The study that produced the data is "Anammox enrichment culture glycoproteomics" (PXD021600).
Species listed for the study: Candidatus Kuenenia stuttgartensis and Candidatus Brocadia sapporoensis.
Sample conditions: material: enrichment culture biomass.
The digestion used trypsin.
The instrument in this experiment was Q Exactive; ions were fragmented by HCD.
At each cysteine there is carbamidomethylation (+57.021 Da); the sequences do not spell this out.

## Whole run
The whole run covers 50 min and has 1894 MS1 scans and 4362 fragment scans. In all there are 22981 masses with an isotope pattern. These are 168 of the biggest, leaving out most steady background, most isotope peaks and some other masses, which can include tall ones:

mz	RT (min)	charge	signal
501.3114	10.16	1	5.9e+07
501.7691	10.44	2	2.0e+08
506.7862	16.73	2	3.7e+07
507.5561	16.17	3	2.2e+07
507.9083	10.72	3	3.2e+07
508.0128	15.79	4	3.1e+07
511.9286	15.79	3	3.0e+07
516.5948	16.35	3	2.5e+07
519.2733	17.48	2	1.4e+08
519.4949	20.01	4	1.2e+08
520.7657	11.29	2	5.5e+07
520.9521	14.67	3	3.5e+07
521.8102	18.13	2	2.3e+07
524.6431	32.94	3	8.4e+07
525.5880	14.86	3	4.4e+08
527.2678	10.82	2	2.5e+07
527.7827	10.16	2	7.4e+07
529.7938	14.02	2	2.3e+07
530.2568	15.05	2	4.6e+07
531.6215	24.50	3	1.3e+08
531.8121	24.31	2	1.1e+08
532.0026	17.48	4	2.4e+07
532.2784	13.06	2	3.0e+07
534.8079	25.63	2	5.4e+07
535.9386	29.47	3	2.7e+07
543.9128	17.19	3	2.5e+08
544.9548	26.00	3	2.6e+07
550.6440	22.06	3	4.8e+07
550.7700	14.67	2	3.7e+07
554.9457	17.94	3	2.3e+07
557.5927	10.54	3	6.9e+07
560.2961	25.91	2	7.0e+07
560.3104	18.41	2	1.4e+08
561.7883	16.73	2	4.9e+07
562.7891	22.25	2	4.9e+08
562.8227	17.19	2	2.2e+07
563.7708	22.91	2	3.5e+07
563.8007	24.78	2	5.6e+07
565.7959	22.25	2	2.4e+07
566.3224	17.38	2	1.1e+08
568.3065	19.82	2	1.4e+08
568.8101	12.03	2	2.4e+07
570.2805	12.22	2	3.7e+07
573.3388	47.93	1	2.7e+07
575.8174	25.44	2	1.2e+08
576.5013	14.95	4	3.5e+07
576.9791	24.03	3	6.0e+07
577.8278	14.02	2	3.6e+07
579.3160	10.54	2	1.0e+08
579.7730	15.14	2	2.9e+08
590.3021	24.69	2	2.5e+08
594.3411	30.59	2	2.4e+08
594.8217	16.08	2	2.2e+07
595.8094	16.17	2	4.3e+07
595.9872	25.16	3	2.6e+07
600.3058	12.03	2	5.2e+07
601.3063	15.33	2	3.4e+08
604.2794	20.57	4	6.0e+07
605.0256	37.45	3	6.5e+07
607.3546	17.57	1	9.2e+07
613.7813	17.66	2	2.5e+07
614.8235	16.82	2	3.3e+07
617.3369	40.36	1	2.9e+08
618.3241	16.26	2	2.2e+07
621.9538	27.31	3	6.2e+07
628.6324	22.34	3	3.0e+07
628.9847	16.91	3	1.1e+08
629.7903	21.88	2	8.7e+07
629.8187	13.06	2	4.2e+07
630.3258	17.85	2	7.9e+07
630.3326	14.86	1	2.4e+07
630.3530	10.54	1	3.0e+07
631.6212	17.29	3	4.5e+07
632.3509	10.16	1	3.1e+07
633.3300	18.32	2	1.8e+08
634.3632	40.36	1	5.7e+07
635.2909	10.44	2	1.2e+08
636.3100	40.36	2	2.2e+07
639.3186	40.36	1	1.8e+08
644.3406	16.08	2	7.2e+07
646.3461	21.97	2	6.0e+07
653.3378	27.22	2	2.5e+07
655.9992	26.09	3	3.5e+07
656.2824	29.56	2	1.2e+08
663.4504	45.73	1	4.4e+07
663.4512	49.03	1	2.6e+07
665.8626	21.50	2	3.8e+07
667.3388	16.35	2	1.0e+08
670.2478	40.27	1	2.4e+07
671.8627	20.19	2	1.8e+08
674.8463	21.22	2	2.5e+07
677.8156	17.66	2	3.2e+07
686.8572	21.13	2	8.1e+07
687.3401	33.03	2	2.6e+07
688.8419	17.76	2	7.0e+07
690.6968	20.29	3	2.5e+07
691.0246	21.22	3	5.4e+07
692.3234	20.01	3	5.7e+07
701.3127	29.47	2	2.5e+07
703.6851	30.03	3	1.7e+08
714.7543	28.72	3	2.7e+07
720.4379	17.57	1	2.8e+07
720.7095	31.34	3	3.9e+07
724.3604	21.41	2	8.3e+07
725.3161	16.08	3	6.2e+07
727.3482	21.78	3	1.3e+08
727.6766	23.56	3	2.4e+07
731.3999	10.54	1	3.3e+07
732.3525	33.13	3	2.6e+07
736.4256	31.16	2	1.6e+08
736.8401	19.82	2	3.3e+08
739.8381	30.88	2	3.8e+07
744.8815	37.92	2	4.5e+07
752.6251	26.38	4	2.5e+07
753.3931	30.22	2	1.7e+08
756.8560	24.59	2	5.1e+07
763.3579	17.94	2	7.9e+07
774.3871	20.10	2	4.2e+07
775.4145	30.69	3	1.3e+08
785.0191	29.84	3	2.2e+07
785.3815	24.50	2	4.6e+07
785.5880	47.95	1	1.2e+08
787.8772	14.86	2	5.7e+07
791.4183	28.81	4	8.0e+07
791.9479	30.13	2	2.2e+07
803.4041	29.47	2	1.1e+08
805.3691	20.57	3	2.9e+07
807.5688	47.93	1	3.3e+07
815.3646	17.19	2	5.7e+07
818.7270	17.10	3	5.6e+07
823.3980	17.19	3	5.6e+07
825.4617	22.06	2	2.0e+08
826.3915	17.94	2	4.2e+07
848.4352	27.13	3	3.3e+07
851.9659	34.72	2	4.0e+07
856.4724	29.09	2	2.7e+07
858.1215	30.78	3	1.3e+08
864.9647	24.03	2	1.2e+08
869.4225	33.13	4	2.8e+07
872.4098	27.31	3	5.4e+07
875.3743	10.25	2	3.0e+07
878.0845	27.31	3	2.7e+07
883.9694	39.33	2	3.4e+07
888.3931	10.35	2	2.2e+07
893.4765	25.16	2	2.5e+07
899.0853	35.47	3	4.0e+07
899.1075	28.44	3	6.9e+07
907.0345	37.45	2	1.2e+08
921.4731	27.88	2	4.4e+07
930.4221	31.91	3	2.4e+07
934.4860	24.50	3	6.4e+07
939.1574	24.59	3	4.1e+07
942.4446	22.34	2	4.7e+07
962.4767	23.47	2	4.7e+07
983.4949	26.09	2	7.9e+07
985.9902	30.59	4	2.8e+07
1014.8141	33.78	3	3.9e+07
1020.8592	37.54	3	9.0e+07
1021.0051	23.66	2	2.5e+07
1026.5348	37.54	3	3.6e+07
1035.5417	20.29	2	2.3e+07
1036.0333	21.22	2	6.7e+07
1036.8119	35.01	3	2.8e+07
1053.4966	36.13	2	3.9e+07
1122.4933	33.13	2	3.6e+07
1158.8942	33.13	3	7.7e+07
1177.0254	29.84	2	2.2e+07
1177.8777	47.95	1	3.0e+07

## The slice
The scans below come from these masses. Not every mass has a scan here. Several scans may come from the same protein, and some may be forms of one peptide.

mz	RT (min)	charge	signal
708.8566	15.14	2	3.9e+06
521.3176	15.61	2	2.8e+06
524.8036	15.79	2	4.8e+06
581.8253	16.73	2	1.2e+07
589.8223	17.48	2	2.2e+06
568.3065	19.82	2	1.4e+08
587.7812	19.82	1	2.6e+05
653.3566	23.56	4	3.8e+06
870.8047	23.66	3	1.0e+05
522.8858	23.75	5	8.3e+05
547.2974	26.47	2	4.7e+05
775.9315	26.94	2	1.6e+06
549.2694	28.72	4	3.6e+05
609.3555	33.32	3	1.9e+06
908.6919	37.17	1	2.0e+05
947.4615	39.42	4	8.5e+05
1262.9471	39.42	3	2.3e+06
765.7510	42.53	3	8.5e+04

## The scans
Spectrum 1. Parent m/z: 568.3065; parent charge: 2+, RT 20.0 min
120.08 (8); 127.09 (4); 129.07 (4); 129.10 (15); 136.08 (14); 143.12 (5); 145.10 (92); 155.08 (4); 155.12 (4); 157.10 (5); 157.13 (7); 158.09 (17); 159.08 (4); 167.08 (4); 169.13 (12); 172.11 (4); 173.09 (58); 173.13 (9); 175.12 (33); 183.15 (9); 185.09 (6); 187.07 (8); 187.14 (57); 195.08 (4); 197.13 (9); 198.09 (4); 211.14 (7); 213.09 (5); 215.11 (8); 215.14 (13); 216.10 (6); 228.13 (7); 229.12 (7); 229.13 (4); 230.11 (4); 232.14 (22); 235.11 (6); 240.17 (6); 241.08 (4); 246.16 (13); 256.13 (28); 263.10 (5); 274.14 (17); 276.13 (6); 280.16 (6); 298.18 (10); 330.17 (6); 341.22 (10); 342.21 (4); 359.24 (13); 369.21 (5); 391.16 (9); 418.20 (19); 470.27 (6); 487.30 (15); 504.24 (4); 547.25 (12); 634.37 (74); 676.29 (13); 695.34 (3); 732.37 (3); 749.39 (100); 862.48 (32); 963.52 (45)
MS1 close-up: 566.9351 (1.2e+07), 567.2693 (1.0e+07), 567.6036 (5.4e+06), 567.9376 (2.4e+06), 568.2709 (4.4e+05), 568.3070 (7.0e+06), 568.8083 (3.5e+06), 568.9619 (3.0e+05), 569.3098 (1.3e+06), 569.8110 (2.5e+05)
Peak labels: y1 +R at 175.12; y2 +A at 246.16; y3 +L at 359.24; y4 +Q at 487.30; y5 +F at 634.37; y6 +D at 749.39; y7 +I at 862.48; y8 +T at 963.52; b2 +TA at 173.09; b3 +T at 274.14; y1-NH3 at 158.09; y2-NH3 at 229.13; y3-NH3 at 342.21; y4-NH3 at 470.27; y6-NH3 at 732.37; b2-H2O at 155.08; b3-H2O at 256.13; b4-H2O at 369.21; a2 at 145.10; int TI-CO at 187.14; int TI-H2O at 197.13; int TI at 215.14; int ID at 229.12; int DF-CO at 235.11; int DF at 263.10; int FQ at 276.13; int TID at 330.17; int DFQ at 391.16; int IDFQ at 504.24; immonium F at 120.08
Peptide call: TATIDFQLAR, near certain, 99%
Likely co-fragmented peptide: SPIYYAAGSIEEGEGR [z=3] - b2 at 185.09; y2 at 232.14; b3 at 298.18; y4 at 418.20; y5 at 547.25; y6 at 676.29; b6 at 695.34

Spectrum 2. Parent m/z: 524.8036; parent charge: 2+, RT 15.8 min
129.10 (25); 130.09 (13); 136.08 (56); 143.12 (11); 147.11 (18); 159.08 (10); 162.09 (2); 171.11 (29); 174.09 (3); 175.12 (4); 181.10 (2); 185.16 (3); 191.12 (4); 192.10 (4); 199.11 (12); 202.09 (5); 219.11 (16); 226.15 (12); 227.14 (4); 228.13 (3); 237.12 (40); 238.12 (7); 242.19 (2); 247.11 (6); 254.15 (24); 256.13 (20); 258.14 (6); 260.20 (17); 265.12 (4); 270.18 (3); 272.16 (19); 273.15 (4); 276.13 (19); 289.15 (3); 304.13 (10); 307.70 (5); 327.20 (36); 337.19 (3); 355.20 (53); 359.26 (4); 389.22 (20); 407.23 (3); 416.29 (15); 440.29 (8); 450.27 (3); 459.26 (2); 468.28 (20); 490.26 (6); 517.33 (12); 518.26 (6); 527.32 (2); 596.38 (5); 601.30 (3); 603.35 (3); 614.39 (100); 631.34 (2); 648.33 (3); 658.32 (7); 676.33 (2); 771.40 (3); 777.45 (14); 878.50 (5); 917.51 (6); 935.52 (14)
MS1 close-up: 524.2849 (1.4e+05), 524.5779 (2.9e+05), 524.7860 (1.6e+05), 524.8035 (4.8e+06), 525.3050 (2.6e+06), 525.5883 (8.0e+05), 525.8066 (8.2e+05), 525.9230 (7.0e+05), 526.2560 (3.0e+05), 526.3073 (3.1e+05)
Peak labels: y1 +K at 147.11; y2 +I at 260.20; y3 +V at 359.26; y4 +G at 416.29; y5 +T at 517.33; y6 +P at 614.39; y6++ at 307.70; y7 +Y at 777.45; y8 +T at 878.50; y9 +G at 935.52; b2 +LG at 171.11; b3 +T at 272.16; y1-H2O at 129.10; y1-NH3 at 130.09; y2-H2O at 242.19; y6-H2O at 596.38; y9-H2O at 917.51; y9-H2O++ at 459.26; b3-H2O at 254.15; b8-H2O at 771.40; a2 at 143.12; int GT at 159.08; int PT-H2O at 181.10; int PT at 199.11; int TY-CO at 237.12; int PTG-H2O at 238.12; int TY-H2O at 247.11; int PTG at 256.13; int TGV at 258.14; int TY at 265.12; int GVI at 270.18; int PTGV at 355.20; int PTGVI at 468.28; immonium Y at 136.08
Peptide call: LGTYPTGVIK, near certain, 99%

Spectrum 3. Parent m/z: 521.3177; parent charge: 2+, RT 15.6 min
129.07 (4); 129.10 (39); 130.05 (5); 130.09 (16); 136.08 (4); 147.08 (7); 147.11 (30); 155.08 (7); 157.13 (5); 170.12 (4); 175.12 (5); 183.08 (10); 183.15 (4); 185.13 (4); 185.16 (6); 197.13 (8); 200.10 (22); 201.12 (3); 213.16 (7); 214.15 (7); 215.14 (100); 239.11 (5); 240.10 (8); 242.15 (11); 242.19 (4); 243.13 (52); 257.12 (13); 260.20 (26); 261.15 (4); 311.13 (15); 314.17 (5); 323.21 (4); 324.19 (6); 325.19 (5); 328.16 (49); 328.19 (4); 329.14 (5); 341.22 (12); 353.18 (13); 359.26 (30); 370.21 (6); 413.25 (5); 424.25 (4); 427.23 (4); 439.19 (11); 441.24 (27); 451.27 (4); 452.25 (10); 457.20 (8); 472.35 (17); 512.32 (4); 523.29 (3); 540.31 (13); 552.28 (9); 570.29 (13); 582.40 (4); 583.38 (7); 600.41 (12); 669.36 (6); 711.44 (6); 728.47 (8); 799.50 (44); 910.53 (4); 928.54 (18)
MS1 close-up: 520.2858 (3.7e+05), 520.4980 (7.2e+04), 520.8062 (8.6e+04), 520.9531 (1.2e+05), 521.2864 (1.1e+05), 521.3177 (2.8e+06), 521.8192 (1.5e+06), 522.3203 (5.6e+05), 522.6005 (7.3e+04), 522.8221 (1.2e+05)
Peak labels: y1 +K at 147.11; y2 +L at 260.20; y3 +V at 359.26; y4 +I at 472.35; y5 +Q at 600.41; y6 +Q at 728.47; y7 +A at 799.50; y8 +E at 928.54; b2 +IE at 243.13; b3 +A at 314.17; b5 +QQ at 570.29; y1-H2O at 129.10; y1-NH3 at 130.09; y2-H2O at 242.19; y5-NH3 at 583.38; y6-NH3 at 711.44; y8-H2O at 910.53; b5-H2O at 552.28; a2 at 215.14; prec-H2O++ at 512.32; int IV-CO at 185.16; int AQ at 200.10; int IV at 213.16; int QI-CO at 214.15; int QI at 242.15; int QQ at 257.12; int EAQ-H2O at 311.13; int AQQ at 328.16; int EAQ at 329.14; int QIV at 341.22; int QQI at 370.21; int AQQI at 441.24; int EAQQ at 457.20
Peptide call: IEAQQIVLK, near certain, 99%

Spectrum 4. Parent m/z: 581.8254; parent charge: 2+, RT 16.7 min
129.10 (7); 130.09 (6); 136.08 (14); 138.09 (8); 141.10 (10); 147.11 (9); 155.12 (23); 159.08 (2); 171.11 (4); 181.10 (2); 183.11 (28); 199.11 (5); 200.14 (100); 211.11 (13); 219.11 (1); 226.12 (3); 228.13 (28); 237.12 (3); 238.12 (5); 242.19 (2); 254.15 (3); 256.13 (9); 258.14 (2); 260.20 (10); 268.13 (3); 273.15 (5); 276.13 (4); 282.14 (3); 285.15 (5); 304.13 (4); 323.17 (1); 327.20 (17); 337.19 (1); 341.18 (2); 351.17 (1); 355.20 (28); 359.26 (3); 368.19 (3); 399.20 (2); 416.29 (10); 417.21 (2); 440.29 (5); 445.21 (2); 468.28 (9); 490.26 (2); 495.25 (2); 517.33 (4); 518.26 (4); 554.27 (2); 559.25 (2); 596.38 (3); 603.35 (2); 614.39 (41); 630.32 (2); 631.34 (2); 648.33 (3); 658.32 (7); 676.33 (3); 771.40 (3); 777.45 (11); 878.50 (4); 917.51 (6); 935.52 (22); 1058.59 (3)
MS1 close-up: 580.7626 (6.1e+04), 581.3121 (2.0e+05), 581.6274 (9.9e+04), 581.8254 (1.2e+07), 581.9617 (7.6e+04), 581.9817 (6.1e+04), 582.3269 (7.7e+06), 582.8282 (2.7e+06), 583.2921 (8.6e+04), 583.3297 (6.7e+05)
Compared with scan 2, this peptide measures about 114.04 Da heavier. Recurring here: scan 2's y2, y3, y4, y5, y6, y7, y8 and y9. Moved by the same mass: that scan's b2 to 285.15 (b3 here).
Peak labels: y1 +K at 147.11; y2 +I at 260.20; y3 +V at 359.26; y4 +G at 416.29; y5 +T at 517.33; y6 +P at 614.39; y7 +Y at 777.45; y8 +T at 878.50; y9 +G at 935.52; b2 +NL at 228.13; b3 +G at 285.15; y1-H2O at 129.10; y1-NH3 at 130.09; y2-H2O at 242.19; y6-H2O at 596.38; y9-H2O at 917.51; b2-NH3 at 211.11; b3-NH3 at 268.13; b4-H2O at 368.19; a2 at 200.14; int GT at 159.08; int LG at 171.11; int PT-H2O at 181.10; int PT at 199.11; int PTG-H2O at 238.12; int PTG at 256.13; int TGV at 258.14; int PTGV at 355.20; int PTGVI at 468.28; immonium Y at 136.08
Peptide call: NLGTYPTGVIK, near certain, 99%

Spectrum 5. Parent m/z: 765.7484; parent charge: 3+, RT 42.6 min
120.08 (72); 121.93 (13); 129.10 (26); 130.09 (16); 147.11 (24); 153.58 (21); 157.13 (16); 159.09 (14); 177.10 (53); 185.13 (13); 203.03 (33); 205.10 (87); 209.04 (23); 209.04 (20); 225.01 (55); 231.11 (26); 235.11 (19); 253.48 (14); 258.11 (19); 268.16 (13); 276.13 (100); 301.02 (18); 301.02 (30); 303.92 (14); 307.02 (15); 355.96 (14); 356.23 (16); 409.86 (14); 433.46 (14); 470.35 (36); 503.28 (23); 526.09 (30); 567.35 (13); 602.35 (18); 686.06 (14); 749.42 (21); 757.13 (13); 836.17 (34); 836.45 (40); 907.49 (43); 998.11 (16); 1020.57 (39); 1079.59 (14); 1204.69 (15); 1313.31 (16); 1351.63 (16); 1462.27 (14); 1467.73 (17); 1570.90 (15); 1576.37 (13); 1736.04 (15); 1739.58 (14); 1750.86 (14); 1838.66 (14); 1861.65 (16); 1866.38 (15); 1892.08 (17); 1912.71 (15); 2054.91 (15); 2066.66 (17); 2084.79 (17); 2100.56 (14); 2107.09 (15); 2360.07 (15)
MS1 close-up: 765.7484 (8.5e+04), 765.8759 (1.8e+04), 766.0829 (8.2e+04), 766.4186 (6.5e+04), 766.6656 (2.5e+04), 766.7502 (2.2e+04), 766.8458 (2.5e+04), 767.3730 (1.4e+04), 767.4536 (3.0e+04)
Peak labels: y1 +K at 147.11; y4 +EQV at 503.28; y5 +V at 602.35; y6 +F at 749.42; y7 +S at 836.45; y8 +A at 907.49; y9 +I at 1020.57; y11 +AL at 1204.69; b2 +GF at 205.10; b3 +A at 276.13; y1-H2O at 129.10; y1-NH3 at 130.09; y3-H2O at 356.23; a2 at 177.10; immonium F at 120.08
Peptide call: GFAIGSAALTAMALIASFVEQVK, very likely, 90%

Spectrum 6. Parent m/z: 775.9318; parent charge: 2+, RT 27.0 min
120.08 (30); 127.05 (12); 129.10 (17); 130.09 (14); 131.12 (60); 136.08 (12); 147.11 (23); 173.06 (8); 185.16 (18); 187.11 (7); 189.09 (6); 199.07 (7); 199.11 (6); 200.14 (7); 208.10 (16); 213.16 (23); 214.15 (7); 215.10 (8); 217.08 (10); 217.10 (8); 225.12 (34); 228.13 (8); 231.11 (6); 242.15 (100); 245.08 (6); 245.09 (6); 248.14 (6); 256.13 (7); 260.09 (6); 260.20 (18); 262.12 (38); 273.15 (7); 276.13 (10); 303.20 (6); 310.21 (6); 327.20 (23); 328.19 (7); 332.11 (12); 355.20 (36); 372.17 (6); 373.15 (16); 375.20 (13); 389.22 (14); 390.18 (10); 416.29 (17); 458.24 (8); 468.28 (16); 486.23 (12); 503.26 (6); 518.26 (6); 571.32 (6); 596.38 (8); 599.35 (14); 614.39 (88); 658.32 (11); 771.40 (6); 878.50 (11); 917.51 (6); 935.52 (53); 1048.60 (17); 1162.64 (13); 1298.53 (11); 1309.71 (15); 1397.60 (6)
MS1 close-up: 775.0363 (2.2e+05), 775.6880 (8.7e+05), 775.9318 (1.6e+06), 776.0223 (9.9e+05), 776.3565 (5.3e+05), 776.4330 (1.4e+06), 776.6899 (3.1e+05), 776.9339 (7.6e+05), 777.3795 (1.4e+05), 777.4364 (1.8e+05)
Compared with scan 4, the neutral mass is about 388.21 Da heavier. Shared peaks include scan 4's y1, y2, y4, y6, y8 and y9.
Peak labels: y1 +K at 147.11; y2 +I at 260.20; y4 +GV at 416.29; y6 +PT at 614.39; y8 +TY at 878.50; y9 +G at 935.52; y10 +L at 1048.60; y11 +N at 1162.64; y12 +F at 1309.71; b2 +LQ at 242.15; b3 +F at 389.22; b4 +N at 503.26; y1-H2O at 129.10; y1-NH3 at 130.09; y6-H2O at 596.38; y9-H2O at 917.51; b2-NH3 at 225.12; b4-NH3 at 486.23; a2 at 214.15; int VI-CO at 185.16; int PT at 199.11; int NL-CO at 200.14; int VI at 213.16; int NL at 228.13; int QF-CO at 248.14; int PTG at 256.13; int FN at 262.12; int QF at 276.13; int PTGV at 355.20; int FNL at 375.20; int QFN at 390.18; int PTGVI at 468.28; immonium F at 120.08; immonium Y at 136.08
Peptide call: LQFNLGTYPTGVIK, near certain, 99%

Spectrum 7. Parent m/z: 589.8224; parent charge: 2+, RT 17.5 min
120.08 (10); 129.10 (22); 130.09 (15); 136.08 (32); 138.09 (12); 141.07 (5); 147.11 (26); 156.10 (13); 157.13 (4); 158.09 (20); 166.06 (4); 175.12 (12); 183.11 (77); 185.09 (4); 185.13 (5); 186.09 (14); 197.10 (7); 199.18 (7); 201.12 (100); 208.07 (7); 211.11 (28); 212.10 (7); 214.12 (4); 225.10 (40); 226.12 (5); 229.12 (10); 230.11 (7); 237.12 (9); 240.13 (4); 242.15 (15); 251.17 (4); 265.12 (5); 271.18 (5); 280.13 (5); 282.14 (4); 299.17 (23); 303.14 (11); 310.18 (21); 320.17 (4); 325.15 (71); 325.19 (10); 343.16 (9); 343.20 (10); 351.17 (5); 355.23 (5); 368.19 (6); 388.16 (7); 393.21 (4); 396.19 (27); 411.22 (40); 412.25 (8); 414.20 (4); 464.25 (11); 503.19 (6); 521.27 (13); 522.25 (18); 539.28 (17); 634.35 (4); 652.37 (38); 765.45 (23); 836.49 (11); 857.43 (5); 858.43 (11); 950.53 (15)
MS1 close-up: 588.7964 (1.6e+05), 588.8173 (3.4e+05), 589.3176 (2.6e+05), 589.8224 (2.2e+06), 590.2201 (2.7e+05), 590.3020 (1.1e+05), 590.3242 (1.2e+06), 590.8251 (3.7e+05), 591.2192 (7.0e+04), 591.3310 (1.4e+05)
Peak labels: y1 +K at 147.11; y2 +Y at 310.18; y3 +T at 411.22; y4 +Q at 539.28; y5 +L at 652.37; y6 +L at 765.45; y7 +A at 836.49; y8 +N at 950.53; b2 +EV at 229.12; b3 +N at 343.16; b4 +A at 414.20; y1-H2O at 129.10; y1-NH3 at 130.09; y3-H2O at 393.21; y4-H2O at 521.27; y4-NH3 at 522.25; y5-H2O at 634.35; b2-H2O at 211.11; b3-H2O at 325.15; b4-H2O at 396.19; a2 at 201.12; int AL-CO at 157.13; int NA-CO at 158.09; int AL at 185.13; int NA at 186.09; int QT-H2O at 212.10; int VN at 214.12; int QT at 230.11; int TY-CO at 237.12; int LQ at 242.15; int TY at 265.12; int NAL at 299.17; int LQT-H2O at 325.19; int LQT at 343.20; int LLQ at 355.23; int NALL at 412.25; immonium Y at 136.08
Peptide call: EVNALLQTYK, near certain, 99%

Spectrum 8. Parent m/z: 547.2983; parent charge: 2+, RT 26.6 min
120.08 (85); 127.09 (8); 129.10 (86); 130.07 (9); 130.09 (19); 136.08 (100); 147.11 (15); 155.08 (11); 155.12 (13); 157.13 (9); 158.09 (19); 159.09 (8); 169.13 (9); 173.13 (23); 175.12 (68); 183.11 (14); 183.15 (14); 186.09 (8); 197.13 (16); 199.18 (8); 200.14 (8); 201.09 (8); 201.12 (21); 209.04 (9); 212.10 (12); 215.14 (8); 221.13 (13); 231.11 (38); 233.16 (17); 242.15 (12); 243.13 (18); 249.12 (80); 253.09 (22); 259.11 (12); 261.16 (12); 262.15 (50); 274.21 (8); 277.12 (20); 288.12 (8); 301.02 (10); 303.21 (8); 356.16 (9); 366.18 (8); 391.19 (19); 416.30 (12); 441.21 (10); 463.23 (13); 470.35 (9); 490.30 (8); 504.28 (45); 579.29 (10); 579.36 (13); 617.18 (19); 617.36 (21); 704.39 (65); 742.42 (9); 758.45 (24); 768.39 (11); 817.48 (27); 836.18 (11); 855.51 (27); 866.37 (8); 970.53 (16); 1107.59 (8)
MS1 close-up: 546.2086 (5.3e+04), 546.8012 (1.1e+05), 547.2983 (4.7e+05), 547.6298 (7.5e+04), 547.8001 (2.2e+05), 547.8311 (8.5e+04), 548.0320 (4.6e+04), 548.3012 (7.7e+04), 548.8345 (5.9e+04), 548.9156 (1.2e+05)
Peak labels: y1 +R at 175.12; y2 +S at 262.15; y3 +E at 391.19; y4 +L at 504.28; y5 +I at 617.36; y6 +S at 704.39; y7 +L at 817.48; b2 +EF at 277.12; y1-NH3 at 158.09; b2-H2O at 259.11; a2 at 249.12; immonium F at 120.08
Peptide call: EFLSILESR, near certain, 99%

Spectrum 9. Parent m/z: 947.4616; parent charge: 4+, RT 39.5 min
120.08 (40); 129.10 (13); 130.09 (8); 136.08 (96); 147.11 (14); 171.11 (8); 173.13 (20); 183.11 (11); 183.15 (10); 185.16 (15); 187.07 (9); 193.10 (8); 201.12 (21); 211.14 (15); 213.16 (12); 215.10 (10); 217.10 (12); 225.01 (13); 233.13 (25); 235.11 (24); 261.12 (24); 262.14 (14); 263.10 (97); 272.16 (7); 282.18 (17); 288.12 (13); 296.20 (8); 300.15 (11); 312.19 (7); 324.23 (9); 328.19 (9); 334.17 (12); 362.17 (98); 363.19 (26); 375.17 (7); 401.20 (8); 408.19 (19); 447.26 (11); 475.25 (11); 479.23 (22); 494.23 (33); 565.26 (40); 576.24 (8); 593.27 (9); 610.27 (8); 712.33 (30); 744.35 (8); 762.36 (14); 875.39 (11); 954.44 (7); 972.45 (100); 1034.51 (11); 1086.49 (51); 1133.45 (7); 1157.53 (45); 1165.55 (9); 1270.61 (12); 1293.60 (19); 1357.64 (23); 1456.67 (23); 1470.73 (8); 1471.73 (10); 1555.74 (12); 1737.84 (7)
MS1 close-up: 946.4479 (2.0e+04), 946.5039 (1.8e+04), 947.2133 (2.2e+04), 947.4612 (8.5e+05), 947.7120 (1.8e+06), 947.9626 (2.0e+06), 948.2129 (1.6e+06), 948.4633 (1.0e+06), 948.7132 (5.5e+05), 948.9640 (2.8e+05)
Peak labels: y1 +K at 147.11; y2 +D at 262.14; y3 +T at 363.19; y4 +M at 494.23; y5 +A at 565.26; y6 +F at 712.33; y7 +Y at 875.39; y8 +P at 972.45; y9 +N at 1086.49; y10 +A at 1157.53; y11 +L at 1270.61; y12 +S at 1357.64; y13 +L at 1470.73; b2 +FD at 263.10; b3 +V at 362.17; b4 +L at 475.25; b7 +GET at 762.36; y1-H2O at 129.10; y1-NH3 at 130.09; y8-H2O at 954.44; b7-H2O at 744.35; a2 at 235.11; a3 at 334.17; a4 at 447.26; int LG at 171.11; int LS-CO at 173.13; int LS-H2O at 183.11; int PL-CO at 183.15; int VL-CO at 185.16; int GE at 187.07; int LS at 201.12; int PL at 211.14; int VL at 213.16; int DV at 215.10; int PY-CO at 233.13; int PY at 261.12; int SLA at 272.16; int GET at 288.12; int LGE at 300.15; int TPL at 312.19; int PLL at 324.23; int DVL at 328.19; int NPY at 375.17; int LGET at 401.20; int PYF at 408.19; int PYFA at 479.23; int PYFAM at 610.27; immonium F at 120.08; immonium Y at 136.08; y13 13C at 1471.73
Peptide call: FDVLGETPLLCNVHAEMAGYVLSLANPYFAMTDK, near certain, 99%

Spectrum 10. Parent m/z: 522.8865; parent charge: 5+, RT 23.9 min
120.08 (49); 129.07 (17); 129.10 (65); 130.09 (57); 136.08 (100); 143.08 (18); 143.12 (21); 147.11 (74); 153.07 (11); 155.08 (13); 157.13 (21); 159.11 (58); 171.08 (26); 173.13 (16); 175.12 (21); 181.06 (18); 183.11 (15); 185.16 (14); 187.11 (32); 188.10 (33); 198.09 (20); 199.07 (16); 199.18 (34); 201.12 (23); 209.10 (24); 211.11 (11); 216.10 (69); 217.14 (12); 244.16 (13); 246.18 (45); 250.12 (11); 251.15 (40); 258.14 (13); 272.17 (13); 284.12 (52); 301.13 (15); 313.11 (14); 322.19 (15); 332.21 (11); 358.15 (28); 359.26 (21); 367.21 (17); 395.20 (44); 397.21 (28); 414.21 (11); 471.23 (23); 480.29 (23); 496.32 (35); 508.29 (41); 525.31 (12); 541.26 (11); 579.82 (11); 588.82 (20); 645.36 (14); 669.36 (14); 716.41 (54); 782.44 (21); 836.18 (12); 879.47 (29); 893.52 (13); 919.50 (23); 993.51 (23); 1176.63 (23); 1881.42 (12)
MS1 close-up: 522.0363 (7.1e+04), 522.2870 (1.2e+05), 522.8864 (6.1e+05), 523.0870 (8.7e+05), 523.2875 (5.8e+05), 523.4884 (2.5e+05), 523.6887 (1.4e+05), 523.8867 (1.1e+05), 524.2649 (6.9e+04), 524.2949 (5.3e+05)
Peak labels: y1 +K at 147.11; y2 +V at 246.18; y3 +I at 359.26; y4 +H at 496.32; y6 +GY at 716.41; y7 +Y at 879.47; y8 +N at 993.51; b2 +SV at 187.11; b3 +A at 258.14; b4 +H at 395.20; b5 +L at 508.29; b9 at 919.50; b12 +LSG at 1176.63; b12++ at 588.82; b13++ +I at 645.36; y1-H2O at 129.10; y1-NH3 at 130.09; b12-H2O++ at 579.82; a2 at 159.11; a4 at 367.21; a5 at 480.29; int PG at 155.08; int LS-CO at 173.13; int LS-H2O at 183.11; int NT-CO at 188.10; int NT-H2O at 198.09; int LS at 201.12; int AH at 209.10; int NT at 216.10; int HL at 251.15; int PGE at 284.12; int YH at 301.13; int AHL at 322.19; int GYH at 358.15; int PGEL at 397.21; int YHI at 414.21; int GYHI at 471.23; int PGELSG at 541.26; immonium Y at 136.08
Peptide call: SVAHLKPGELSGIINTNYGYHIVK, near certain, 99%

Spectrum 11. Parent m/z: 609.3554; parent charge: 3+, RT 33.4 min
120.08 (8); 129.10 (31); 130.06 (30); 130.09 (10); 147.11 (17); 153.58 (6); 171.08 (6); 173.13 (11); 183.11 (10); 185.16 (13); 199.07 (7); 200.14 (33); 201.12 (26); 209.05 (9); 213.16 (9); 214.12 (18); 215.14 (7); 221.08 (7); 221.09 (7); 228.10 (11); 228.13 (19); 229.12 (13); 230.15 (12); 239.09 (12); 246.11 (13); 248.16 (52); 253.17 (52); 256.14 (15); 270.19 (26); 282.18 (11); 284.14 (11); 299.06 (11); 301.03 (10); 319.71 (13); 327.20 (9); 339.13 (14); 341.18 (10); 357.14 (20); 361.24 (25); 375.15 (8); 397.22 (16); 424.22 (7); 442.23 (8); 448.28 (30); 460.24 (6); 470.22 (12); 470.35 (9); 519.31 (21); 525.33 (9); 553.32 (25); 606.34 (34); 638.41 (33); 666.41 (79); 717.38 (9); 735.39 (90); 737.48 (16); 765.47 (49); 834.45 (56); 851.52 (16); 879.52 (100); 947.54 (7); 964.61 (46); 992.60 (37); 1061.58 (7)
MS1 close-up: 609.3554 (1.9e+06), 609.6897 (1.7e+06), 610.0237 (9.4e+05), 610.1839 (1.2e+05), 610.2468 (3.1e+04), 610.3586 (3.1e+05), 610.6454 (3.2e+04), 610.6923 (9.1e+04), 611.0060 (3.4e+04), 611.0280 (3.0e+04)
Peak labels: y1 +K at 147.11; y2 +T at 248.16; y3 +I at 361.24; y4 +S at 448.28; y5 +A at 519.31; y6 +S at 606.34; y7 +E at 735.39; y8 +V at 834.45; y9 +L at 947.54; y10 +N at 1061.58; b2 +LR at 270.19; b4 +PW at 553.32; b5 +L at 666.41; b6 +V at 765.47; b7 +N at 879.52; b8 +L at 992.60; y1-H2O at 129.10; y1-NH3 at 130.09; y2-H2O at 230.15; y7-H2O at 717.38; b2-NH3 at 253.17; a4 at 525.33; a5 at 638.41; a6 at 737.48; a7 at 851.52; a8 at 964.61; int SI-CO at 173.13; int SI-H2O at 183.11; int LV-CO at 185.16; int NL-CO at 200.14; int SI at 201.12; int LV at 213.16; int VN at 214.12; int IT at 215.14; int SAS-H2O at 228.10; int NL at 228.13; int VE at 229.12; int SAS at 246.11; int PW-CO at 256.14; int PW at 284.14; int LVN at 327.20; int ESAS at 375.15; int PWL at 397.22
Peptide call: LRPWLVNLVESASITK, near certain, 99%

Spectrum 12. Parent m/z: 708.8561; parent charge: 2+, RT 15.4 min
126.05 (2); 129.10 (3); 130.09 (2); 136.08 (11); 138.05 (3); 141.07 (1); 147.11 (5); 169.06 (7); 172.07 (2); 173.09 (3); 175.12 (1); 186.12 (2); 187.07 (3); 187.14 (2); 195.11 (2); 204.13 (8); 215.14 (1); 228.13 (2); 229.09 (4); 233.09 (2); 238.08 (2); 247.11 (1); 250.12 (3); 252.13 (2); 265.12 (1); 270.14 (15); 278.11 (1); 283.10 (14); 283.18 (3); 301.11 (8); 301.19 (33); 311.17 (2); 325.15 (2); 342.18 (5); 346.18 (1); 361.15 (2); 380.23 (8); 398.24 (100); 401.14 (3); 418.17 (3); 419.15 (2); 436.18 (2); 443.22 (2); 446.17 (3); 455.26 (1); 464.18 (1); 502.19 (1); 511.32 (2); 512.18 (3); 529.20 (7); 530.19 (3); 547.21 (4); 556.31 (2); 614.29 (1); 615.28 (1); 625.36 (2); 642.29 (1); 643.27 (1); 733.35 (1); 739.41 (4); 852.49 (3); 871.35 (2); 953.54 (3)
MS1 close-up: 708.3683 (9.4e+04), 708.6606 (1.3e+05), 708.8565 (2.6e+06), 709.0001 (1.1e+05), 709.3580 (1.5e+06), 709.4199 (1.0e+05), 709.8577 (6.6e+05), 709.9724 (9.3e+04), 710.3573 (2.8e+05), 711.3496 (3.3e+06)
Peak labels: y1 +K at 147.11; y2 +G at 204.13; y3 +P at 301.19; y4 +P at 398.24; y5 +I at 511.32; y6 +N at 625.36; y7 +N at 739.41; y8 +I at 852.49; y9 +T at 953.54; b2 +EG at 187.07; b3 +N at 301.11; b4 +Y at 464.18; y1-H2O at 129.10; y1-NH3 at 130.09; y2-H2O at 186.12; y3-H2O at 283.18; y4-H2O at 380.23; b2-H2O at 169.06; b3-H2O at 283.10; b4-H2O at 446.17; b5-H2O at 547.21; a4 at 436.18; int GN at 172.07; int TI-CO at 187.14; int PP at 195.11; int TI at 215.14; int IN at 228.13; int NN at 229.09; int YT-H2O at 247.11; int NY-CO at 250.12; int PPG at 252.13; int YT at 265.12; int NY at 278.11; int INN at 342.18; int TINN at 443.22; int INNI at 455.26; immonium Y at 136.08
Peptide call: EGNYTINNIPPGK, near certain, 99%

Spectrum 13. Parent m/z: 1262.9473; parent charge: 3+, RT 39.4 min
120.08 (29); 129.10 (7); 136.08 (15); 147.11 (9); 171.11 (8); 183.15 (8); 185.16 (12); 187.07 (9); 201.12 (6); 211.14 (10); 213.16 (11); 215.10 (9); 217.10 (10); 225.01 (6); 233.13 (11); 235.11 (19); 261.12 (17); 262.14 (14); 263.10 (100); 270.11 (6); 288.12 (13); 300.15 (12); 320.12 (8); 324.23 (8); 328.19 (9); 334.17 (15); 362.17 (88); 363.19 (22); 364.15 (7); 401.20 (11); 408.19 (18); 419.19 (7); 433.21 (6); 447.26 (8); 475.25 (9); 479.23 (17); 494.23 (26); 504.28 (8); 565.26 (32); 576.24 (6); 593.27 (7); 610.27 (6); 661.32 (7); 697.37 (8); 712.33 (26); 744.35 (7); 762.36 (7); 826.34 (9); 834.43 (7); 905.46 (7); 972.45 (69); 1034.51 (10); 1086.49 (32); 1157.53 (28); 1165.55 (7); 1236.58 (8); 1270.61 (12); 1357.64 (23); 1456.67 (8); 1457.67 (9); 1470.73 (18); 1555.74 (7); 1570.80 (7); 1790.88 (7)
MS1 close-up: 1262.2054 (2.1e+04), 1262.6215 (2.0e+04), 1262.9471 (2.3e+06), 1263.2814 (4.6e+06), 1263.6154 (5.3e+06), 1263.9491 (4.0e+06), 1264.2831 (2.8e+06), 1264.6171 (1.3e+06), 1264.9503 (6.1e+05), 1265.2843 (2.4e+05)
The same neutral mass as scan 9, at another charge and at about the same time. Recurring here: that scan's y5, y6, y8, y9, y10, y11, y12 and y13.
Peak labels: y1 +K at 147.11; y2 +D at 262.14; y3 +T at 363.19; y4 +M at 494.23; y5 +A at 565.26; y6 +F at 712.33; y8 +PY at 972.45; y9 +N at 1086.49; y10 +A at 1157.53; y11 +L at 1270.61; y12 +S at 1357.64; y13 +L at 1470.73; b2 +FD at 263.10; b3 +V at 362.17; b4 +L at 475.25; b6 +GE at 661.32; b7 +T at 762.36; y1-H2O at 129.10; b7-H2O at 744.35; a2 at 235.11; a3 at 334.17; a4 at 447.26; int LG at 171.11; int PL-CO at 183.15; int VL-CO at 185.16; int GE at 187.07; int LS at 201.12; int PL at 211.14; int VL at 213.16; int DV at 215.10; int PY-CO at 233.13; int PY at 261.12; int GET-H2O at 270.11; int GET at 288.12; int LGE at 300.15; int PLL at 324.23; int DVL at 328.19; int LGET at 401.20; int PYF at 408.19; int PYFA at 479.23; int PYFAM at 610.27; int PLLCNV at 697.37; immonium F at 120.08; immonium Y at 136.08
Peptide call: FDVLGETPLLCNVHAEMAGYVLSLANPYFAMTDK, near certain, 99%

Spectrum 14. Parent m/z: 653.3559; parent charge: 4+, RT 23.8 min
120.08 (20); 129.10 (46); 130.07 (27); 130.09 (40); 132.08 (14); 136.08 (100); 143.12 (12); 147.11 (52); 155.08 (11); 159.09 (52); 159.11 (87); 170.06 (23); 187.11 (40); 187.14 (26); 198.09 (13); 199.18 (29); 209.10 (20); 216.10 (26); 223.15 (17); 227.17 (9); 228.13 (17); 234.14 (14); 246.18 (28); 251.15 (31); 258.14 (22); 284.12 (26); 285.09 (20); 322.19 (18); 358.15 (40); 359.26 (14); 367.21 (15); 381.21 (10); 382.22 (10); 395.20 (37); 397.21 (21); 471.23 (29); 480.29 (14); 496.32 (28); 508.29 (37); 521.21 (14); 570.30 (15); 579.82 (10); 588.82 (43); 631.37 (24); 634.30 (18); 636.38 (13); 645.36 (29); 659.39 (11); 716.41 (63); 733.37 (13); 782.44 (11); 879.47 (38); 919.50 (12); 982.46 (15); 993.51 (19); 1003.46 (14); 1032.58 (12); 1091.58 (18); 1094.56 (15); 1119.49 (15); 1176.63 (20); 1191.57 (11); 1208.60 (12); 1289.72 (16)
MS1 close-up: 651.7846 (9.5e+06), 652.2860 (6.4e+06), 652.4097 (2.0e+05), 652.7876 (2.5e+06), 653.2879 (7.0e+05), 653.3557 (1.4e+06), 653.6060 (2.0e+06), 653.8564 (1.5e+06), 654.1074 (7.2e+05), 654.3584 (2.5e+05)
Same neutral mass as scan 10, at another charge and at about the same time. Recurring here: scan 10's b13++, y1, y2, y3, y4, y6, y7 and y8.
Peak labels: y1 +K at 147.11; y2 +V at 246.18; y3 +I at 359.26; y4 +H at 496.32; y5 +Y at 659.39; y6 +G at 716.41; y7 +Y at 879.47; y8 +N at 993.51; y9 +T at 1094.56; y10 +N at 1208.60; b2 +SV at 187.11; b3 +A at 258.14; b4 +H at 395.20; b5 +L at 508.29; b6 +K at 636.38; b9 +PGE at 919.50; b10 +L at 1032.58; b12 +SG at 1176.63; b12++ at 588.82; b13 +I at 1289.72; b13++ at 645.36; y1-H2O at 129.10; y1-NH3 at 130.09; y10-NH3 at 1191.57; b12-H2O++ at 579.82; a2 at 159.11; a4 at 367.21; a5 at 480.29; int PG at 155.08; int NT-H2O at 198.09; int II-CO at 199.18; int AH at 209.10; int NT at 216.10; int HL-CO at 223.15; int II at 227.17; int IN at 228.13; int HL at 251.15; int PGE at 284.12; int AHL at 322.19; int GYH at 358.15; int PGEL at 397.21; int GYHI at 471.23; int YGYH at 521.21; immonium Y at 136.08
Peptide call: SVAHLKPGELSGIINTNYGYHIVK, near certain, 99%

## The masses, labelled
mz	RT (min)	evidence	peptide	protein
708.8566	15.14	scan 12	EGNYTINNIPPGK	Rhamnogalacturonan lyase domain-containing protein (Q1PZD9)
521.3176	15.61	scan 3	IEAQQIVLK	psrA
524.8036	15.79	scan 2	LGTYPTGVIK	Rhamnogalacturonan lyase domain-containing protein (Q1PZD9)
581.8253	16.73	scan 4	NLGTYPTGVIK	Rhamnogalacturonan lyase domain-containing protein (Q1PZD9)
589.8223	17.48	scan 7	EVNALLQTYK	psrA
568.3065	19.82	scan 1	TATIDFQLAR	Rhamnogalacturonan lyase domain-containing protein (Q1PZD9)
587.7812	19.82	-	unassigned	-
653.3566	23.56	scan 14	SVAHLKPGELSGIINTNYGYHIVK	psrA
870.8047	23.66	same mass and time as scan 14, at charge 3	SVAHLKPGELSGIINTNYGYHIVK	psrA
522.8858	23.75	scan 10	SVAHLKPGELSGIINTNYGYHIVK	psrA
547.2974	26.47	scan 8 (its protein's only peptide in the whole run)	EFLSILESR	asd (rests on one peptide)
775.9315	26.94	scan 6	LQFNLGTYPTGVIK	Rhamnogalacturonan lyase domain-containing protein (Q1PZD9)
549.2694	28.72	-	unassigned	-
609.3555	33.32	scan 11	LRPWLVNLVESASITK	psrA
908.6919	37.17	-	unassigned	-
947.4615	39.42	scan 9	FDVLGETPLLCNVHAEMAGYVLSLANPYFAMTDK	Rhamnogalacturonan lyase domain-containing protein (Q1PZD9)
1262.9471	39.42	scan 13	FDVLGETPLLCNVHAEMAGYVLSLANPYFAMTDK	Rhamnogalacturonan lyase domain-containing protein (Q1PZD9)
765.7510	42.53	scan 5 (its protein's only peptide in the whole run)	GFAIGSAALTAMALIASFVEQVK	ppa (rests on one peptide)

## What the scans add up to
- Scans 1, 2, 4, 6, 9, 12 and 13: 6 peptides of Rhamnogalacturonan lyase domain-containing protein (kustd1699, Q1PZD9, Kuenenia stuttgartiensis). These scans cover residues 165-178, 182-228 and 252-261 of its 263 residues.
- Scans 3, 7, 10, 11 and 14: 4 peptides of Peptidyl-prolyl cis-trans isomerase ppiD (psrA, Q1Q5X6, Kuenenia stuttgartiensis). These scans cover residues 110-119, 185-193, 243-266 and 298-313 of its 318 residues.